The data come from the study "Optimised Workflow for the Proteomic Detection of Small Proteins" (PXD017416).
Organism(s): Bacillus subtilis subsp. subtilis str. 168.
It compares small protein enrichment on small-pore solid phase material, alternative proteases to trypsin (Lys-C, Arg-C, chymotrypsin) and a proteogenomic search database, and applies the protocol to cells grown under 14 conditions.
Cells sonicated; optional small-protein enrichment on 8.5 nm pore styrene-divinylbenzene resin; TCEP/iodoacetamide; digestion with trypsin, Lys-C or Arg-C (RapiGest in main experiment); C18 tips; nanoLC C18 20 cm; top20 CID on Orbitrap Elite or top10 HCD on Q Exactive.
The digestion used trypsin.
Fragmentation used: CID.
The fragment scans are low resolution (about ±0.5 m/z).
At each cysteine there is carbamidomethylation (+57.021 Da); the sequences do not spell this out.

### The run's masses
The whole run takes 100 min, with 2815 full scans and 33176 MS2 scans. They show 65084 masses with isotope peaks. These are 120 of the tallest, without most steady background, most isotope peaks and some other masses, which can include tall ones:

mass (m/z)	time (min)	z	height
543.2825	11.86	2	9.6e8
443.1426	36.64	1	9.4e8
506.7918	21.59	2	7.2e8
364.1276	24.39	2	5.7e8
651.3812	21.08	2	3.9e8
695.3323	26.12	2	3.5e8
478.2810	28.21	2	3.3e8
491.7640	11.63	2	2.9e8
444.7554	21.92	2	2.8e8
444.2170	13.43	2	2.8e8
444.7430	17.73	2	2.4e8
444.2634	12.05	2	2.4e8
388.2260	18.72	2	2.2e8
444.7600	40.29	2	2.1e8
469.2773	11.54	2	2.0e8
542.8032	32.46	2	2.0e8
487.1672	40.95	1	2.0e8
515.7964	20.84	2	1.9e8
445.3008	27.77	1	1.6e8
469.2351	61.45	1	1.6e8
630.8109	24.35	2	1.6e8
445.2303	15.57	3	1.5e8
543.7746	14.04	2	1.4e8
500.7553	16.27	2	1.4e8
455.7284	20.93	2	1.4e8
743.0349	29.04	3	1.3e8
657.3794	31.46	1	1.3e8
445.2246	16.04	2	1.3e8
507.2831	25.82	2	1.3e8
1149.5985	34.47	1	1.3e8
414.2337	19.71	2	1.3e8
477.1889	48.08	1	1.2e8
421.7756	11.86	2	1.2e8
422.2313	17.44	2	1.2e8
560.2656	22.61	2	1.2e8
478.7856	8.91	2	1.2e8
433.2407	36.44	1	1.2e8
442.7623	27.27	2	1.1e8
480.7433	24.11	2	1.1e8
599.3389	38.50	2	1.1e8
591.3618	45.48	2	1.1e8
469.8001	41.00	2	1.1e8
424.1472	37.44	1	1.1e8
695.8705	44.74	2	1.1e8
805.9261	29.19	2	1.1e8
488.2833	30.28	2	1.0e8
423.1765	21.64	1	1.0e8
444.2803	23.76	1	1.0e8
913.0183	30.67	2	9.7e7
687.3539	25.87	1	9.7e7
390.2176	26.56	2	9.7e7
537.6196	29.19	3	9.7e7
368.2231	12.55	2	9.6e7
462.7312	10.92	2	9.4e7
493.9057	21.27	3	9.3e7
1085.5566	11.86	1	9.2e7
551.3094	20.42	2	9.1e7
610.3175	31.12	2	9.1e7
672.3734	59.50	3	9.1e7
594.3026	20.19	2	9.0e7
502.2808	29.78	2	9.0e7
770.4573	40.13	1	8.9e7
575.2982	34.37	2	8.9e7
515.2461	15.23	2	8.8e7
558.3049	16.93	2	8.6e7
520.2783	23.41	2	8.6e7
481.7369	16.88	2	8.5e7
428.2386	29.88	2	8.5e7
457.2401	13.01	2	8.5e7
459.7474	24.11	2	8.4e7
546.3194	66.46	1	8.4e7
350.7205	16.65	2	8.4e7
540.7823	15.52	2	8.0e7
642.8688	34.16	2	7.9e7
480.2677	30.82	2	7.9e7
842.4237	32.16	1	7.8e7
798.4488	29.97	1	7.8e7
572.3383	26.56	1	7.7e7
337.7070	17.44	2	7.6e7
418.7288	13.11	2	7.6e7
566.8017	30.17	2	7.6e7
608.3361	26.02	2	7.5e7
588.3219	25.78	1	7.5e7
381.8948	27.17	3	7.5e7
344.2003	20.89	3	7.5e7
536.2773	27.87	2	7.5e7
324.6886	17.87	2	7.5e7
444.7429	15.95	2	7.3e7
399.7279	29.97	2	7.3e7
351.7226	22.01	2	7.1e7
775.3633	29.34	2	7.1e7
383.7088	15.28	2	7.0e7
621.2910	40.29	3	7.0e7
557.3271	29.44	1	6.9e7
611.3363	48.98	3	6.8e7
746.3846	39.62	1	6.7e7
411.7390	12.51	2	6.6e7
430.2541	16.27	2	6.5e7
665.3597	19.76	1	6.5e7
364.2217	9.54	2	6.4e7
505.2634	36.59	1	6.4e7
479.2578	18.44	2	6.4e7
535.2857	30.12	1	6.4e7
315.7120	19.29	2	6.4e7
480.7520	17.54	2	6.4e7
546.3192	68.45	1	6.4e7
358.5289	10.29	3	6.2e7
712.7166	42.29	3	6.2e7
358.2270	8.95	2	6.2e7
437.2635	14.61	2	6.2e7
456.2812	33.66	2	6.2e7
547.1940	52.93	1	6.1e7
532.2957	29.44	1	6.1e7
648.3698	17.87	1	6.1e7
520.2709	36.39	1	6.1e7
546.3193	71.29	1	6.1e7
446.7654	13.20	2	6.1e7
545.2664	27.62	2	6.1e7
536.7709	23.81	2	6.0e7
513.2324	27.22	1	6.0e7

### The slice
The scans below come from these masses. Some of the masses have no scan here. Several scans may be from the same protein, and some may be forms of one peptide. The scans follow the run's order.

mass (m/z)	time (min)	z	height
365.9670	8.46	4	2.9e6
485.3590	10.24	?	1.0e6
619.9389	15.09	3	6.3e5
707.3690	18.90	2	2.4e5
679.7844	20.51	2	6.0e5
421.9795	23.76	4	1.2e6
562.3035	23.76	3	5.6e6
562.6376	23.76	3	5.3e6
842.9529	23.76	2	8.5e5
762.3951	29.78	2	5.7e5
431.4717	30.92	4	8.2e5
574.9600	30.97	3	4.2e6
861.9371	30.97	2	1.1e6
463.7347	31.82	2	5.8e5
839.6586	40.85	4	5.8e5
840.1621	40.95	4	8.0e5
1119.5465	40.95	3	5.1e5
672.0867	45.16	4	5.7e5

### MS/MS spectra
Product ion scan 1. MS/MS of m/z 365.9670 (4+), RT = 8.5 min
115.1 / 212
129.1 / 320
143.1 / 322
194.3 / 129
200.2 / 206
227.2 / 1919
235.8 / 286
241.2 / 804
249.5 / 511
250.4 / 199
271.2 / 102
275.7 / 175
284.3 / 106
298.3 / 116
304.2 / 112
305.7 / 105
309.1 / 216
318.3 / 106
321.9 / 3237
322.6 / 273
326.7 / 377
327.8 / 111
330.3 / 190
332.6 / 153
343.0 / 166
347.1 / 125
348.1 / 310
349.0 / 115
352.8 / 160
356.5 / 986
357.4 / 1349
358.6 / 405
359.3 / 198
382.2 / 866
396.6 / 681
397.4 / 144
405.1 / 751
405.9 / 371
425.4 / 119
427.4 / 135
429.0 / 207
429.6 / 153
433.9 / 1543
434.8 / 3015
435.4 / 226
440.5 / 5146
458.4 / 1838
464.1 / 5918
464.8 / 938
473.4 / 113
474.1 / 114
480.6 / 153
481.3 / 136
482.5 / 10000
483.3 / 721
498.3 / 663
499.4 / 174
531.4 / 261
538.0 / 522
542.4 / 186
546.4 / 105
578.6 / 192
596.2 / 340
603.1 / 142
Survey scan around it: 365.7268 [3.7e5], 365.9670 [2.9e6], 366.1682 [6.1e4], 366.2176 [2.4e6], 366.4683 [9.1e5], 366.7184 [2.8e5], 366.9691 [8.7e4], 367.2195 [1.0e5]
Assigned peaks:
433.9 → y7++
482.5 → y8++
321.9 → y8+++
440.5 → y11+++
464.1 → y12+++
143.1 → b2
498.3 → b5
326.7 → b7++
115.1 → a2
499.4 → b5 M+1
Best candidate: AAKVQPGQQHLKR [secure]
From: 1-pyrroline-5-carboxylate dehydrogenase 2 (putC, P94391)

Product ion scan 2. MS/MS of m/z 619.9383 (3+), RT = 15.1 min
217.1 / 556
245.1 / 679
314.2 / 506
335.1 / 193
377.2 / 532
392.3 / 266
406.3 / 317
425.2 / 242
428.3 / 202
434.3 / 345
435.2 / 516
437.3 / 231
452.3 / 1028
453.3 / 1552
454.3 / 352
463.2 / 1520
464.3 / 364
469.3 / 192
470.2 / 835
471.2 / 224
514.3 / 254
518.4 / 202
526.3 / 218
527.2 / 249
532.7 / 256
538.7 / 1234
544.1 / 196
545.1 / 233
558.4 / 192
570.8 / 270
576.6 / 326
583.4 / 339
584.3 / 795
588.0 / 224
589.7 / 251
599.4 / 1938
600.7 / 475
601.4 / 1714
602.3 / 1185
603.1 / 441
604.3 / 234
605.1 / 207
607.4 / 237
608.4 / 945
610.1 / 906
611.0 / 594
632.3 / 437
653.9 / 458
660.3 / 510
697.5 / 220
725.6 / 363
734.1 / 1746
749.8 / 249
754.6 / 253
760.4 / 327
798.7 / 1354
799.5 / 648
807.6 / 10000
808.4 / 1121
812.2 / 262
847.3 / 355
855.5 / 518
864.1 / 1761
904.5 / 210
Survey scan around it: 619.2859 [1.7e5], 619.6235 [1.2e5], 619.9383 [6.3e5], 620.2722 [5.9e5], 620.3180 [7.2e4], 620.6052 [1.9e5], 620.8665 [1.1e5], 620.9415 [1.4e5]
Assigned peaks:
518.4 → y5
632.3 → y6
760.4 → y7
904.5 → y9
589.7 → y11++
653.9 → y12++
734.1 → y13++
807.6 → y14++
538.7 → y14+++
864.1 → y15++
245.1 → b2
392.3 → b3
Best candidate: MLFCKNCGSQNNEGAK [secure]
From: Uncharacterized membrane protein YvbJ (yvbJ, O32247)

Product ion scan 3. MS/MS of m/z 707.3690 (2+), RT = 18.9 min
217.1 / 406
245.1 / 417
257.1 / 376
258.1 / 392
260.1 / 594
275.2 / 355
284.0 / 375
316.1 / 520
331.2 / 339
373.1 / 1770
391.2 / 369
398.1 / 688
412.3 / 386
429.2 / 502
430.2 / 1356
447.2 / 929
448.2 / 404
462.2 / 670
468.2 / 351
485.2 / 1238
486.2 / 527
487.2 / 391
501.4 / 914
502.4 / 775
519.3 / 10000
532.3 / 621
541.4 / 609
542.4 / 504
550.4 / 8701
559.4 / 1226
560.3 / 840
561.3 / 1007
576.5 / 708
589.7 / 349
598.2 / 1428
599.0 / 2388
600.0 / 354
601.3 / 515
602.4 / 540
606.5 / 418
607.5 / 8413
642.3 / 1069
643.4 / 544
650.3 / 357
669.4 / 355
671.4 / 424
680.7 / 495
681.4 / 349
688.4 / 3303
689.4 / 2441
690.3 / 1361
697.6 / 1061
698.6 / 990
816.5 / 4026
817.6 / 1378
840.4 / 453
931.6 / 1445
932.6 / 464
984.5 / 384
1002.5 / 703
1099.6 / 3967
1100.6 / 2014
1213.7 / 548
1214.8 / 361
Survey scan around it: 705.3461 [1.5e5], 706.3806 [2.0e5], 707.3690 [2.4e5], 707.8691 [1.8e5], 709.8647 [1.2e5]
Assigned peaks:
331.2 → y3
430.2 → y4
559.4 → y5
688.4 → y6
816.5 → y7
931.6 → y8
1002.5 → y9
1099.6 → y10
550.4 → y10++
1213.7 → y11
607.5 → y11++
598.2 → b6
671.4 → y6-NH3
817.6 → y7 M+1
932.6 → y8 M+1
1100.6 → y10 M+1
1214.8 → y11 M+1
Best candidate: SINPADKEEVVGR [secure]
From: 1-pyrroline-5-carboxylate dehydrogenase 2 (putC, P94391)

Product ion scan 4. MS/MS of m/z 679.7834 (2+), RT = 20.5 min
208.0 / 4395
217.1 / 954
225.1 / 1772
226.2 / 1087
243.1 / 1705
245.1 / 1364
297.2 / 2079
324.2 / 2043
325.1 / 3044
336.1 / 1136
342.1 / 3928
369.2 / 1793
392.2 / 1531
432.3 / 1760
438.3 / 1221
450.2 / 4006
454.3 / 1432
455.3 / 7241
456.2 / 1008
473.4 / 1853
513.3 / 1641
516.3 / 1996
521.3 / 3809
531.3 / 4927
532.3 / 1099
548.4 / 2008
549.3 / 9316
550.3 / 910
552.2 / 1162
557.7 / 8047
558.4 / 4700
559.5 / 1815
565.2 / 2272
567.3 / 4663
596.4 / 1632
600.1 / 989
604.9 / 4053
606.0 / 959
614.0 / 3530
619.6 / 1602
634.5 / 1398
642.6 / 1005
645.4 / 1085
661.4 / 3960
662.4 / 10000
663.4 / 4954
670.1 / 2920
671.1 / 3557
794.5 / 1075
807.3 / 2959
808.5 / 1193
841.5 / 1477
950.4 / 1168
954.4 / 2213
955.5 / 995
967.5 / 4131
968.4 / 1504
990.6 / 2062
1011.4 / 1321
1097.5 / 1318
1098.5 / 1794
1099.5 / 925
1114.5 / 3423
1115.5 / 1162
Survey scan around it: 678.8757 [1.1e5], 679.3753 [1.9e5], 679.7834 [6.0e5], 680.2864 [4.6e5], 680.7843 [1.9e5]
Against scan 2, this peptide measures about 499.24 Da lighter. Recurring here: scan 2's b2 and b3. Shifted by that mass, divided by the ion's charge: scan 2's y14++ to 557.7 (y9++ here).
Assigned peaks:
565.2 → y5
807.3 → y7
967.5 → y8
1114.5 → y9
557.7 → y9++
245.1 → b2
392.2 → b3
552.2 → b4
794.5 → b6
954.4 → b7
1011.4 → b8
1098.5 → b9
243.1 → y2-H2O
1097.5 → y9-NH3
217.1 → a2
614.0 → b10++ or y10++
671.1 → parent-H2O++
808.5 → y7 M+1
955.5 → b7 M+1
968.4 → y8 M+1
1099.5 → b9 M+1
1115.5 → y9 M+1
Best candidate: MLFCKNCGSQN [secure]
From: Uncharacterized membrane protein YvbJ (yvbJ, O32247)

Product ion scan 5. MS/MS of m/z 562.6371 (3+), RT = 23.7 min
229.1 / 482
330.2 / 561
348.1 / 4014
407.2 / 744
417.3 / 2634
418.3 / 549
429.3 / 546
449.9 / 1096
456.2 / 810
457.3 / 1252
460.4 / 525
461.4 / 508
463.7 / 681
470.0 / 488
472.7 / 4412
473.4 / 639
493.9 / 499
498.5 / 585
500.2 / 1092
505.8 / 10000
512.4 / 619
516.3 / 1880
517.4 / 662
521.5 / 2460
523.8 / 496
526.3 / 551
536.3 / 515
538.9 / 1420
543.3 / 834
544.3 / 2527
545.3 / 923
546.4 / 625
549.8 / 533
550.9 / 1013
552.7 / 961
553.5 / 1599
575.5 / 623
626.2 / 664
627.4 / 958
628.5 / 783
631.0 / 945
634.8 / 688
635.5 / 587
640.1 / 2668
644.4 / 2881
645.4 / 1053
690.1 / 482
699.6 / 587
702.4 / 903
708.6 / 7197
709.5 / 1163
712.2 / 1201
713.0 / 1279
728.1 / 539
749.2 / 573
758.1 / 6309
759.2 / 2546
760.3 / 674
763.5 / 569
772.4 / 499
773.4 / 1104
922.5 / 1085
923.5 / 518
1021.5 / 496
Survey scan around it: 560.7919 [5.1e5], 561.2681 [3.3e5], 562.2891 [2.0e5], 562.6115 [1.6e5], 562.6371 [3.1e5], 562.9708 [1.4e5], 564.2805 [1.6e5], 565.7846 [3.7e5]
Assigned peaks:
417.3 → y3
516.3 → y4
644.4 → y5
922.5 → y7
1021.5 → y8
575.5 → y9++
640.1 → y10++
708.6 → y11++
472.7 → y11+++
758.1 → y12++
505.8 → y12+++
538.9 → y13+++
407.2 → b4
536.3 → b5
763.5 → b7
521.5 → b9++
348.1 → b9+++
634.8 → b11++
627.4 → y5-NH3
631.0 → y10-H2O++
418.3 → y3 M+1
517.4 → y4 M+1
645.4 → y5 M+1
923.5 → y7 M+1
Best candidate: AVVHEKVYDQVLER as its M+1 isotope [secure]
From: 1-pyrroline-5-carboxylate dehydrogenase 2 (putC, P94391)

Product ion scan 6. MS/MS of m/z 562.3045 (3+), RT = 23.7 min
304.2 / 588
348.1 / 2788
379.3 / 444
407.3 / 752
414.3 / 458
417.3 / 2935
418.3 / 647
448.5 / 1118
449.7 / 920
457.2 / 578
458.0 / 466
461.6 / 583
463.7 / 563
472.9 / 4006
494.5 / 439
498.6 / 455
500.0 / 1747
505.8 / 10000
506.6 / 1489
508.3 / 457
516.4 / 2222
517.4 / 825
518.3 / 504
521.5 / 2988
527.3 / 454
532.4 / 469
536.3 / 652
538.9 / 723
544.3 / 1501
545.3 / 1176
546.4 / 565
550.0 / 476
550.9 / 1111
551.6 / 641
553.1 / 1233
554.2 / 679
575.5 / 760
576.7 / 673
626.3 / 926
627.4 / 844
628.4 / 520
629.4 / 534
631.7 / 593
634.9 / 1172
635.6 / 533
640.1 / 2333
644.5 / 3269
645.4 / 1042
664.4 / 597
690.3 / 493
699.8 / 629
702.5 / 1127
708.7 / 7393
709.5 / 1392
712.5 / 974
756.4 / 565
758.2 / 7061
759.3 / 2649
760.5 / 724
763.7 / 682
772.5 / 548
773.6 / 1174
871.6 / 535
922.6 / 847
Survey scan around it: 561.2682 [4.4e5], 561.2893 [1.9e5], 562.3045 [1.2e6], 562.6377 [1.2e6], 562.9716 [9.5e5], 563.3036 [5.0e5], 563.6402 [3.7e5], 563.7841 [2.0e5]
Assigned peaks:
304.2 → y2
417.3 → y3
516.4 → y4
644.5 → y5
922.6 → y7
575.5 → y9++
640.1 → y10++
708.7 → y11++
472.9 → y11+++
758.2 → y12++
505.8 → y12+++
407.3 → b4
536.3 → b5
664.4 → b6
763.7 → b7
521.5 → b9++
348.1 → b9+++
634.9 → b11++
418.3 → y3 M+1
517.4 → y4 M+1
645.4 → y5 M+1
Best candidate: AVVHEKVYDQVLER [secure]
From: 1-pyrroline-5-carboxylate dehydrogenase 2 (putC, P94391)

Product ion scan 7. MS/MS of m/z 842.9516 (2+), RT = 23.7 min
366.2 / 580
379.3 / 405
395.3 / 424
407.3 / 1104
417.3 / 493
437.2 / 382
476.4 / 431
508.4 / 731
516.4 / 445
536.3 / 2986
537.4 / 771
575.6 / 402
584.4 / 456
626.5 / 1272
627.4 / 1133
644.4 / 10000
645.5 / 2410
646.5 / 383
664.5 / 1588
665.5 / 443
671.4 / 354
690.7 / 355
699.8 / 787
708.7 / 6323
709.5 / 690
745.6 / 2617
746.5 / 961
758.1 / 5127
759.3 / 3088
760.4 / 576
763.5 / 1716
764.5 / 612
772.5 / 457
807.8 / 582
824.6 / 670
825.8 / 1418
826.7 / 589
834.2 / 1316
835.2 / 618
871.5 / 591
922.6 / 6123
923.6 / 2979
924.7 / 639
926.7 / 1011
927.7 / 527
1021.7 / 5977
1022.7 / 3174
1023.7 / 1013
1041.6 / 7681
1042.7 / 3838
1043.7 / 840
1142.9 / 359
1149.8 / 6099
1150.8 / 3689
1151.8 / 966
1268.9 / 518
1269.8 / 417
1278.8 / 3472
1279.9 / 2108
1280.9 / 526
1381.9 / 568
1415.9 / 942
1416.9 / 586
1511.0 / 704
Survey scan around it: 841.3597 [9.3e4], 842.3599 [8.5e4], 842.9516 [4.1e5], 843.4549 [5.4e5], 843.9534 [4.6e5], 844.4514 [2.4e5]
Same neutral mass as scan 6, at another charge and at about the same time. Shared peaks include scan 6's b7, y3, y4, y5, y7, y9++, y11++ and y12++.
Assigned peaks:
417.3 → y3
516.4 → y4
644.4 → y5
922.6 → y7
1021.7 → y8
1149.8 → y9
575.6 → y9++
1278.8 → y10
1415.9 → y11
708.7 → y11++
758.1 → y12++
407.3 → b4
536.3 → b5
664.5 → b6
763.5 → b7
926.7 → b8
1041.6 → b9
1268.9 → b11
1381.9 → b12
1511.0 → b13
626.5 → y5-H2O
745.6 → b7-H2O
379.3 → a4
508.4 → a5
834.2 → parent-H2O++
537.4 → b5 M+1
645.5 → y5 M+1
665.5 → b6 M+1
764.5 → b7 M+1
923.6 → y7 M+1
927.7 → b8 M+1
1022.7 → y8 M+1
1042.7 → b9 M+1
1150.8 → y9 M+1
1269.8 → b11 M+1
1279.9 → y10 M+1
1416.9 → y11 M+1
Best candidate: AVVHEKVYDQVLER [secure]
From: 1-pyrroline-5-carboxylate dehydrogenase 2 (putC, P94391)

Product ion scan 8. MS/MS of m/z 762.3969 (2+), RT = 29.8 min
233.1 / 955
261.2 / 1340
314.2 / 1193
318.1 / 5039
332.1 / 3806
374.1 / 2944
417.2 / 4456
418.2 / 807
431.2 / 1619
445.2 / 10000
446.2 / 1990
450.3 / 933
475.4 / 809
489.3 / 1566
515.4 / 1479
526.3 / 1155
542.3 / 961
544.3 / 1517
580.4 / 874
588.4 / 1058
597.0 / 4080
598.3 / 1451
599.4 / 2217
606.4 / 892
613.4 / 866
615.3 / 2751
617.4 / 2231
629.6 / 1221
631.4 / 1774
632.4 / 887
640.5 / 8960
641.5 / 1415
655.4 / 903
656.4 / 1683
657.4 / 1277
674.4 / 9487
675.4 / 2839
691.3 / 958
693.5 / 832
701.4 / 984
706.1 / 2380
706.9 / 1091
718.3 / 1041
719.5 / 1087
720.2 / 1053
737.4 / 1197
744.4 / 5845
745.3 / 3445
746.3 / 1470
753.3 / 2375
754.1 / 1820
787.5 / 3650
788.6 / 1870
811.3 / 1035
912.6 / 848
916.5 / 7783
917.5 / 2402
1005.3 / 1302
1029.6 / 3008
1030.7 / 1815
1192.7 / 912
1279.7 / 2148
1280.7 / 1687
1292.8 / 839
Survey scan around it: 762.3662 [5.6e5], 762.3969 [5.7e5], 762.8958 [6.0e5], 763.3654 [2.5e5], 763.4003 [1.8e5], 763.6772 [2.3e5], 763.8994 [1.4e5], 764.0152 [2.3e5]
Assigned peaks:
489.3 → y4
617.4 → y5
674.4 → y6
787.5 → y7
916.5 → y8
1029.6 → y9
515.4 → y9++
1192.7 → y10
597.0 → y10++
1279.7 → y11
640.5 → y11++
706.1 → y12++
332.1 → b3
737.4 → b6
1292.8 → b11
599.4 → y5-H2O
656.4 → y6-H2O
314.2 → b3-H2O
580.4 → a5
753.3 → parent-H2O++
675.4 → y6 M+1
788.6 → y7 M+1
917.5 → y8 M+1
1030.7 → y9 M+1
1280.7 → y11 M+1
Best candidate: IMSYIEIGKQEGR [secure]
From: 1-pyrroline-5-carboxylate dehydrogenase 2 (putC, P94391)

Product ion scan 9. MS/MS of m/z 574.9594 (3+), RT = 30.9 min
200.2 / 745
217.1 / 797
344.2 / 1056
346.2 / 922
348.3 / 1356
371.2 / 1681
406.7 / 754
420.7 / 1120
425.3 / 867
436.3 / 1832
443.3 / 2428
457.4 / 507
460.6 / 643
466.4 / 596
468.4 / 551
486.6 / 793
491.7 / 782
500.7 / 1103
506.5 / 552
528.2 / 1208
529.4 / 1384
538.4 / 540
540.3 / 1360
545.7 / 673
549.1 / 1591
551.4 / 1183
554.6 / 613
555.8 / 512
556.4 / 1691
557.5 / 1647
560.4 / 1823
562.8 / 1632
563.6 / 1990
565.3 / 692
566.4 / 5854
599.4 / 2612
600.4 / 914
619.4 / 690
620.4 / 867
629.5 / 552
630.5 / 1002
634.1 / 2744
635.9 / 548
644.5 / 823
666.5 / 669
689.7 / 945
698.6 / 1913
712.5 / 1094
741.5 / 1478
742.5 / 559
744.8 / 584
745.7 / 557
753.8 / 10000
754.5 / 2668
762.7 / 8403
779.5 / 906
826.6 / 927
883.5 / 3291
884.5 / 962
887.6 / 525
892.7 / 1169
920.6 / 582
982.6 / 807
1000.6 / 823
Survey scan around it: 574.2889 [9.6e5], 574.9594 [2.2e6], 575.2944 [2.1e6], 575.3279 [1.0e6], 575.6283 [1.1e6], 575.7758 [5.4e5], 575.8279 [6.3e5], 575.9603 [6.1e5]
Assigned peaks:
436.3 → y3
599.4 → y4
712.5 → y5
883.5 → y7
982.6 → y8
560.4 → y9++
634.1 → y10++
698.6 → y11++
762.7 → y12++
200.2 → b2
457.4 → b4
741.5 → b6
371.2 → b6++
420.7 → b7++
506.5 → b9++
562.8 → b10++
644.5 → b11++
826.6 → y6 or y13++
600.4 → y4 M+1
742.5 → b6 M+1
884.5 → y7 M+1
Best candidate: AKQEFHVGNLYFNR [secure]
From: 1-pyrroline-5-carboxylate dehydrogenase 2 (putC, P94391)

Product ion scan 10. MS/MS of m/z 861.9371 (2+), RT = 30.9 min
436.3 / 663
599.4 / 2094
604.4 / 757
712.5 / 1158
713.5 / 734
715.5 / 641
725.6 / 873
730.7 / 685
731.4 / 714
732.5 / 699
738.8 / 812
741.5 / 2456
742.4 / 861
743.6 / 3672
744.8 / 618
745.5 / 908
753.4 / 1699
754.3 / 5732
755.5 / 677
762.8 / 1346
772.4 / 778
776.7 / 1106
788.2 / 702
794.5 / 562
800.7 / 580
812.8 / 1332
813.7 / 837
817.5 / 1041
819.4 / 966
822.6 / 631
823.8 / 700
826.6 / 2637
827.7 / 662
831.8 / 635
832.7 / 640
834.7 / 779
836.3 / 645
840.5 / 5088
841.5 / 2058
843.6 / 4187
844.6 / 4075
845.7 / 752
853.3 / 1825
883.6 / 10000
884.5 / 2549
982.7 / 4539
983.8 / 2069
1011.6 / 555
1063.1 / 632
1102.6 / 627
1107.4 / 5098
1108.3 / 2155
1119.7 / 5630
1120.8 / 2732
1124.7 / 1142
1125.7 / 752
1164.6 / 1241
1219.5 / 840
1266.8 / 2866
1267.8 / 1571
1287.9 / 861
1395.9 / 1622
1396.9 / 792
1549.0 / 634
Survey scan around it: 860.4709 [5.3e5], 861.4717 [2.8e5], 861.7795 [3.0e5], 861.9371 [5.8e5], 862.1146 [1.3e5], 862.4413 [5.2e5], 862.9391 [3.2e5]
The same neutral mass as scan 9, in a different charge state and at about the same time. Recurring here: scan 9's b6, y3, y4, y5, y7, y8 and y12++.
Assigned peaks:
436.3 → y3
599.4 → y4
712.5 → y5
826.6 → y6
883.6 → y7
982.7 → y8
1119.7 → y9
1266.8 → y10
1395.9 → y11
762.8 → y12++
604.4 → b5
741.5 → b6
840.5 → b7
1011.6 → b9
1124.7 → b10
1287.9 → b11
1549.0 → b13
1102.6 → y9-NH3
817.5 → y13-H2O++
822.6 → b7-H2O
853.3 → parent-H2O++
742.4 → b6 M+1
827.7 → y6 M+1
841.5 → b7 M+1
884.5 → y7 M+1
983.8 → y8 M+1
1120.8 → y9 M+1
1125.7 → b10 M+1
1267.8 → y10 M+1
1396.9 → y11 M+1
Best candidate: AKQEFHVGNLYFNR [secure]
From: 1-pyrroline-5-carboxylate dehydrogenase 2 (putC, P94391)

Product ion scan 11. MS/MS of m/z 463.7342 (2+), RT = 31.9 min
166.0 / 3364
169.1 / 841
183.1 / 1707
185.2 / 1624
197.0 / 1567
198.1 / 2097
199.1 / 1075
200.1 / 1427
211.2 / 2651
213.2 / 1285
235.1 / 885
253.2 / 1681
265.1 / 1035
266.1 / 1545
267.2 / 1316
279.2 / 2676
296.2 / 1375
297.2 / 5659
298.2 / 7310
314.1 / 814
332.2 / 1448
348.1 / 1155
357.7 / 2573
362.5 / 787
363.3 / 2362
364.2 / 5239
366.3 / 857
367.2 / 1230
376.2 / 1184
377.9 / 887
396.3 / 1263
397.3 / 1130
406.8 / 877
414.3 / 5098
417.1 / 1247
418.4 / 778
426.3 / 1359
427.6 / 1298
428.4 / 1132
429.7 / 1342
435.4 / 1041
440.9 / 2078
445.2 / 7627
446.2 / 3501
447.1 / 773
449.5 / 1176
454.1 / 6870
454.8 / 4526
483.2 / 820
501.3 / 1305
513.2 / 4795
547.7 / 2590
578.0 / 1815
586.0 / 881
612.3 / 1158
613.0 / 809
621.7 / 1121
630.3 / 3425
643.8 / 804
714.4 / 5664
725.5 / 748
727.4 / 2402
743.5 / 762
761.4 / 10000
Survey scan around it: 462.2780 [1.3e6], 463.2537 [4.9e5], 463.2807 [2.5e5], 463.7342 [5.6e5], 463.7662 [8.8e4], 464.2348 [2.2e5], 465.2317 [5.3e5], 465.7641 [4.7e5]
Assigned peaks:
166.0 → y1
297.2 → y2
513.2 → y4
727.4 → y6
200.1 → b2
414.3 → b4
501.3 → b5
630.3 → b6
761.4 → b7
183.1 → b2-NH3
396.3 → b4-H2O
743.5 → b7-H2O
454.8 → parent-H2O++
Best candidate: AKTISEMF [secure]
From: 1-pyrroline-5-carboxylate dehydrogenase 2 (putC, P94391)

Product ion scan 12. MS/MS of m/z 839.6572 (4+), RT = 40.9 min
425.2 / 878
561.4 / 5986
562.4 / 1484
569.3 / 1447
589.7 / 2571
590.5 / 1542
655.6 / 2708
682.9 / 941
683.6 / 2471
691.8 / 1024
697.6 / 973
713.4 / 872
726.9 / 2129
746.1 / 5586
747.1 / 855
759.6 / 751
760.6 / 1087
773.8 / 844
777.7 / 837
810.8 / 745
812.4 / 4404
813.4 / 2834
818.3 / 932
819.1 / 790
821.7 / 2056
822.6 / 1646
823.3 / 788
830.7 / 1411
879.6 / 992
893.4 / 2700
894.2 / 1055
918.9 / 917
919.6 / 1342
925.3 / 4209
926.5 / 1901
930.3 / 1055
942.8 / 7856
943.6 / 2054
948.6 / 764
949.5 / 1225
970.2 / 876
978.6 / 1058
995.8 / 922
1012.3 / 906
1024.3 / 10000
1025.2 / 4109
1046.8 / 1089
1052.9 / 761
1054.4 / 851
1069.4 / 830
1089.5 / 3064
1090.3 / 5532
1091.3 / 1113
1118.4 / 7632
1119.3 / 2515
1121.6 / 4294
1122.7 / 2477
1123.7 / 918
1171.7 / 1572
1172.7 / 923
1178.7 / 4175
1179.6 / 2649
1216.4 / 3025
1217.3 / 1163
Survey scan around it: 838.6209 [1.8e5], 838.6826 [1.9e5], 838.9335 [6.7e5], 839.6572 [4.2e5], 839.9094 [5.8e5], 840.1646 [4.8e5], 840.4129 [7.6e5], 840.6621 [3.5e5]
Assigned peaks:
425.2 → y3
569.3 → y5
812.4 → y7
925.3 → y8
1121.6 → y10
561.4 → y10++
1178.7 → y11
655.6 → y12++
879.6 → y16++
1171.7 → b11
942.8 → b18++
1024.3 → b19++
1089.5 → b20++
1118.4 → b21++
746.1 → b21+++
1216.4 → b23++
813.4 → y7 M+1
1122.7 → y10 M+1
1172.7 → b11 M+1
1179.6 → y11 M+1
Best candidate: VIEITESKVTAKPDSADVYMGPVIDQGSYDK [probable]
From: 1-pyrroline-5-carboxylate dehydrogenase 2 (putC, P94391)

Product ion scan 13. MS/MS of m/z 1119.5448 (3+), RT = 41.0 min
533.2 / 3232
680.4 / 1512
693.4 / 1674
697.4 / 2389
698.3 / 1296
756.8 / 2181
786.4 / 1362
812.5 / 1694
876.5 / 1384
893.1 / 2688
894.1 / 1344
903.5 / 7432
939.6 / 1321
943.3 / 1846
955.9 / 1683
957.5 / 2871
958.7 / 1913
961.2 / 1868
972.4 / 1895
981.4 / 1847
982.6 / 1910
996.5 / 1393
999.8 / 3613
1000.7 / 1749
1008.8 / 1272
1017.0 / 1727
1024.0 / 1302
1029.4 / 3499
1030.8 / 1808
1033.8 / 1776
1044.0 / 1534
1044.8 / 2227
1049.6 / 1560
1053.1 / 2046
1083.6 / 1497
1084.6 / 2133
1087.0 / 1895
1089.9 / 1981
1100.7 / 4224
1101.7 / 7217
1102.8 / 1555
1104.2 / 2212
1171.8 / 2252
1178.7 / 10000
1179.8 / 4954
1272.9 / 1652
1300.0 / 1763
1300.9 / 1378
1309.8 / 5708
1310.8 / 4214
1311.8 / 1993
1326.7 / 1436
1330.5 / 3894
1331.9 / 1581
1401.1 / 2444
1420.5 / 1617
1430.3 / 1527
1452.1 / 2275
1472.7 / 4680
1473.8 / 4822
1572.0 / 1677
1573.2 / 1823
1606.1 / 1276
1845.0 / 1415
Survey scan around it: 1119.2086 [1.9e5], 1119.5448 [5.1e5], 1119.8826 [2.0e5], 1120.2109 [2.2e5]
Assigned peaks: -
Best candidate: none found

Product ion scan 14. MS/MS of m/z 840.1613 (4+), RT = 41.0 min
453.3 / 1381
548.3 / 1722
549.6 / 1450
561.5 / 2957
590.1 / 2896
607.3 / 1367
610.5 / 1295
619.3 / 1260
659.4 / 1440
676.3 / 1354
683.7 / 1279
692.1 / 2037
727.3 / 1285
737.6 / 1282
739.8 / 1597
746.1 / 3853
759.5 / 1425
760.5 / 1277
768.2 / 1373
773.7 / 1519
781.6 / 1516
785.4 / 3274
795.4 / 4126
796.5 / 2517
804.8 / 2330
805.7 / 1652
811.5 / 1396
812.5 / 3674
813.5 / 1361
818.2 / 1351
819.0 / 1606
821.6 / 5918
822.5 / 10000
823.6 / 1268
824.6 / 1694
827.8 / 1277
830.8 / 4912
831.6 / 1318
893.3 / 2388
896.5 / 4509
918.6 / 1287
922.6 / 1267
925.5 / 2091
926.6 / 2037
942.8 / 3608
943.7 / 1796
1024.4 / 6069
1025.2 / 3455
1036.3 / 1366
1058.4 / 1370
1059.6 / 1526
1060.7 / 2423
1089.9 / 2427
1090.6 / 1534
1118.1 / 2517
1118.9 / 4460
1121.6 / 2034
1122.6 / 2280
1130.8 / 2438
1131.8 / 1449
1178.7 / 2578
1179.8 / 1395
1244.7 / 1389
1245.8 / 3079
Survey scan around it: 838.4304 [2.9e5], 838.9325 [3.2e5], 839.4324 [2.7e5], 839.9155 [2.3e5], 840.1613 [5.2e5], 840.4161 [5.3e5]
Assigned peaks:
812.5 → y7
925.5 → y8
1121.6 → y10
1178.7 → y11
893.3 → b17++
942.8 → b18++
1089.9 → b20++
746.1 → b21+++
1024.4 → b19++ or y9
813.5 → y7 M+1
1179.8 → y11 M+1
Best candidate: VIEITESKVTAKPDSADVYMGPVIDQGSYDK as its M+2 isotope [uncertain]; or VIEITESKVTAKPDSADVYMGPVIDQ(+0.98)GSYDK as its M+1 isotope [outside chance]
The 1 Da shift has two readings: isotope or deamidation.
From: 1-pyrroline-5-carboxylate dehydrogenase 2 (putC, P94391)

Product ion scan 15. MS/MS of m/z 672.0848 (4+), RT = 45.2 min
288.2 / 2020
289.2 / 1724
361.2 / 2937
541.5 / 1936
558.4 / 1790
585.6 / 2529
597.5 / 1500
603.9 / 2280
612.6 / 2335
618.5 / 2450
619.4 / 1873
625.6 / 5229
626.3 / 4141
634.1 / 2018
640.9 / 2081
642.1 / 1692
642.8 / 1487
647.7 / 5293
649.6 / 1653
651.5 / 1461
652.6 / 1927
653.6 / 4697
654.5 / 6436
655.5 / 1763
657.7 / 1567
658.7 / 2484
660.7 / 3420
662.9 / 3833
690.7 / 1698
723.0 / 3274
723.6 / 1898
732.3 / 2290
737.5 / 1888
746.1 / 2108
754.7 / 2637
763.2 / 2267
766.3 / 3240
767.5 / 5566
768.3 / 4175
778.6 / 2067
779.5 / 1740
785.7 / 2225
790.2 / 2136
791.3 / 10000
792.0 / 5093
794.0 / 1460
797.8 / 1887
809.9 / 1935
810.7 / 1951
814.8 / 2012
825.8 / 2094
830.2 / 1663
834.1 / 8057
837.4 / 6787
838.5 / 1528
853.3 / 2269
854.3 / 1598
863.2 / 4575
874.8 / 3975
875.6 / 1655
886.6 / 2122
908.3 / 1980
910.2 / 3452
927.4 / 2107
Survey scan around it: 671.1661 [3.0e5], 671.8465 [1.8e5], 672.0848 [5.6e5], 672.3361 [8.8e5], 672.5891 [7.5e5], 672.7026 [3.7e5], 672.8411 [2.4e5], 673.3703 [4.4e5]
Assigned peaks:
361.2 → y2
766.3 → y5
837.4 → y6
809.9 → y14++
874.8 → y15++
910.2 → y16++
767.5 → y20+++
791.3 → y21+++
790.2 → b15++
838.5 → y6 M+1
Best candidate: VSKASQEHAEQAIQAAAKAFEEWR [secure]
From: 1-pyrroline-5-carboxylate dehydrogenase 2 (putC, P94391)

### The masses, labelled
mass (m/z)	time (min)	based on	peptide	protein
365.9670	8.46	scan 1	AAKVQPGQQHLKR	putC
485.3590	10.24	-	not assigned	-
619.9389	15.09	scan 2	MLFCKNCGSQNNEGAK	yvbJ
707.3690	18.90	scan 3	SINPADKEEVVGR	putC
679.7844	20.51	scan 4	MLFCKNCGSQN	yvbJ
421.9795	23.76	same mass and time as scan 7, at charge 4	AVVHEKVYDQVLER	putC
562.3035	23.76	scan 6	AVVHEKVYDQVLER	putC
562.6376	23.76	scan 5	AVVHEKVYDQVLER as its M+1 isotope	putC
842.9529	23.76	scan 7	AVVHEKVYDQVLER	putC
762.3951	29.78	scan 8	IMSYIEIGKQEGR	putC
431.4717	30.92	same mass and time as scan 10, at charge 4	AKQEFHVGNLYFNR	putC
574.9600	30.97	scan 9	AKQEFHVGNLYFNR	putC
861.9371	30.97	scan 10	AKQEFHVGNLYFNR	putC
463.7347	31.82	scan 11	AKTISEMF	putC
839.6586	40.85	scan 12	VIEITESKVTAKPDSADVYMGPVIDQGSYDK	putC
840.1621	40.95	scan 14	VIEITESKVTAKPDSADVYMGPVIDQGSYDK as its M+2 isotope (uncertain)	putC
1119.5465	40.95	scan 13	not assigned	-
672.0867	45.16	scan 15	VSKASQEHAEQAIQAAAKAFEEWR	putC

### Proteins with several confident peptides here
- Scans 1, 3, 5, 6, 7, 8, 9, 10, 11, 12, 14 and 15: 8 peptides of 1-pyrroline-5-carboxylate dehydrogenase 2 (putC, P94391). These scans cover residues 54-90, 270-282, 326-383, 459-472 and 508-515 of its 515 residues.
- Scans 2 and 4: 2 peptides of Uncharacterized membrane protein YvbJ (yvbJ, O32247). These scans cover residues 1-16 of its 605 residues.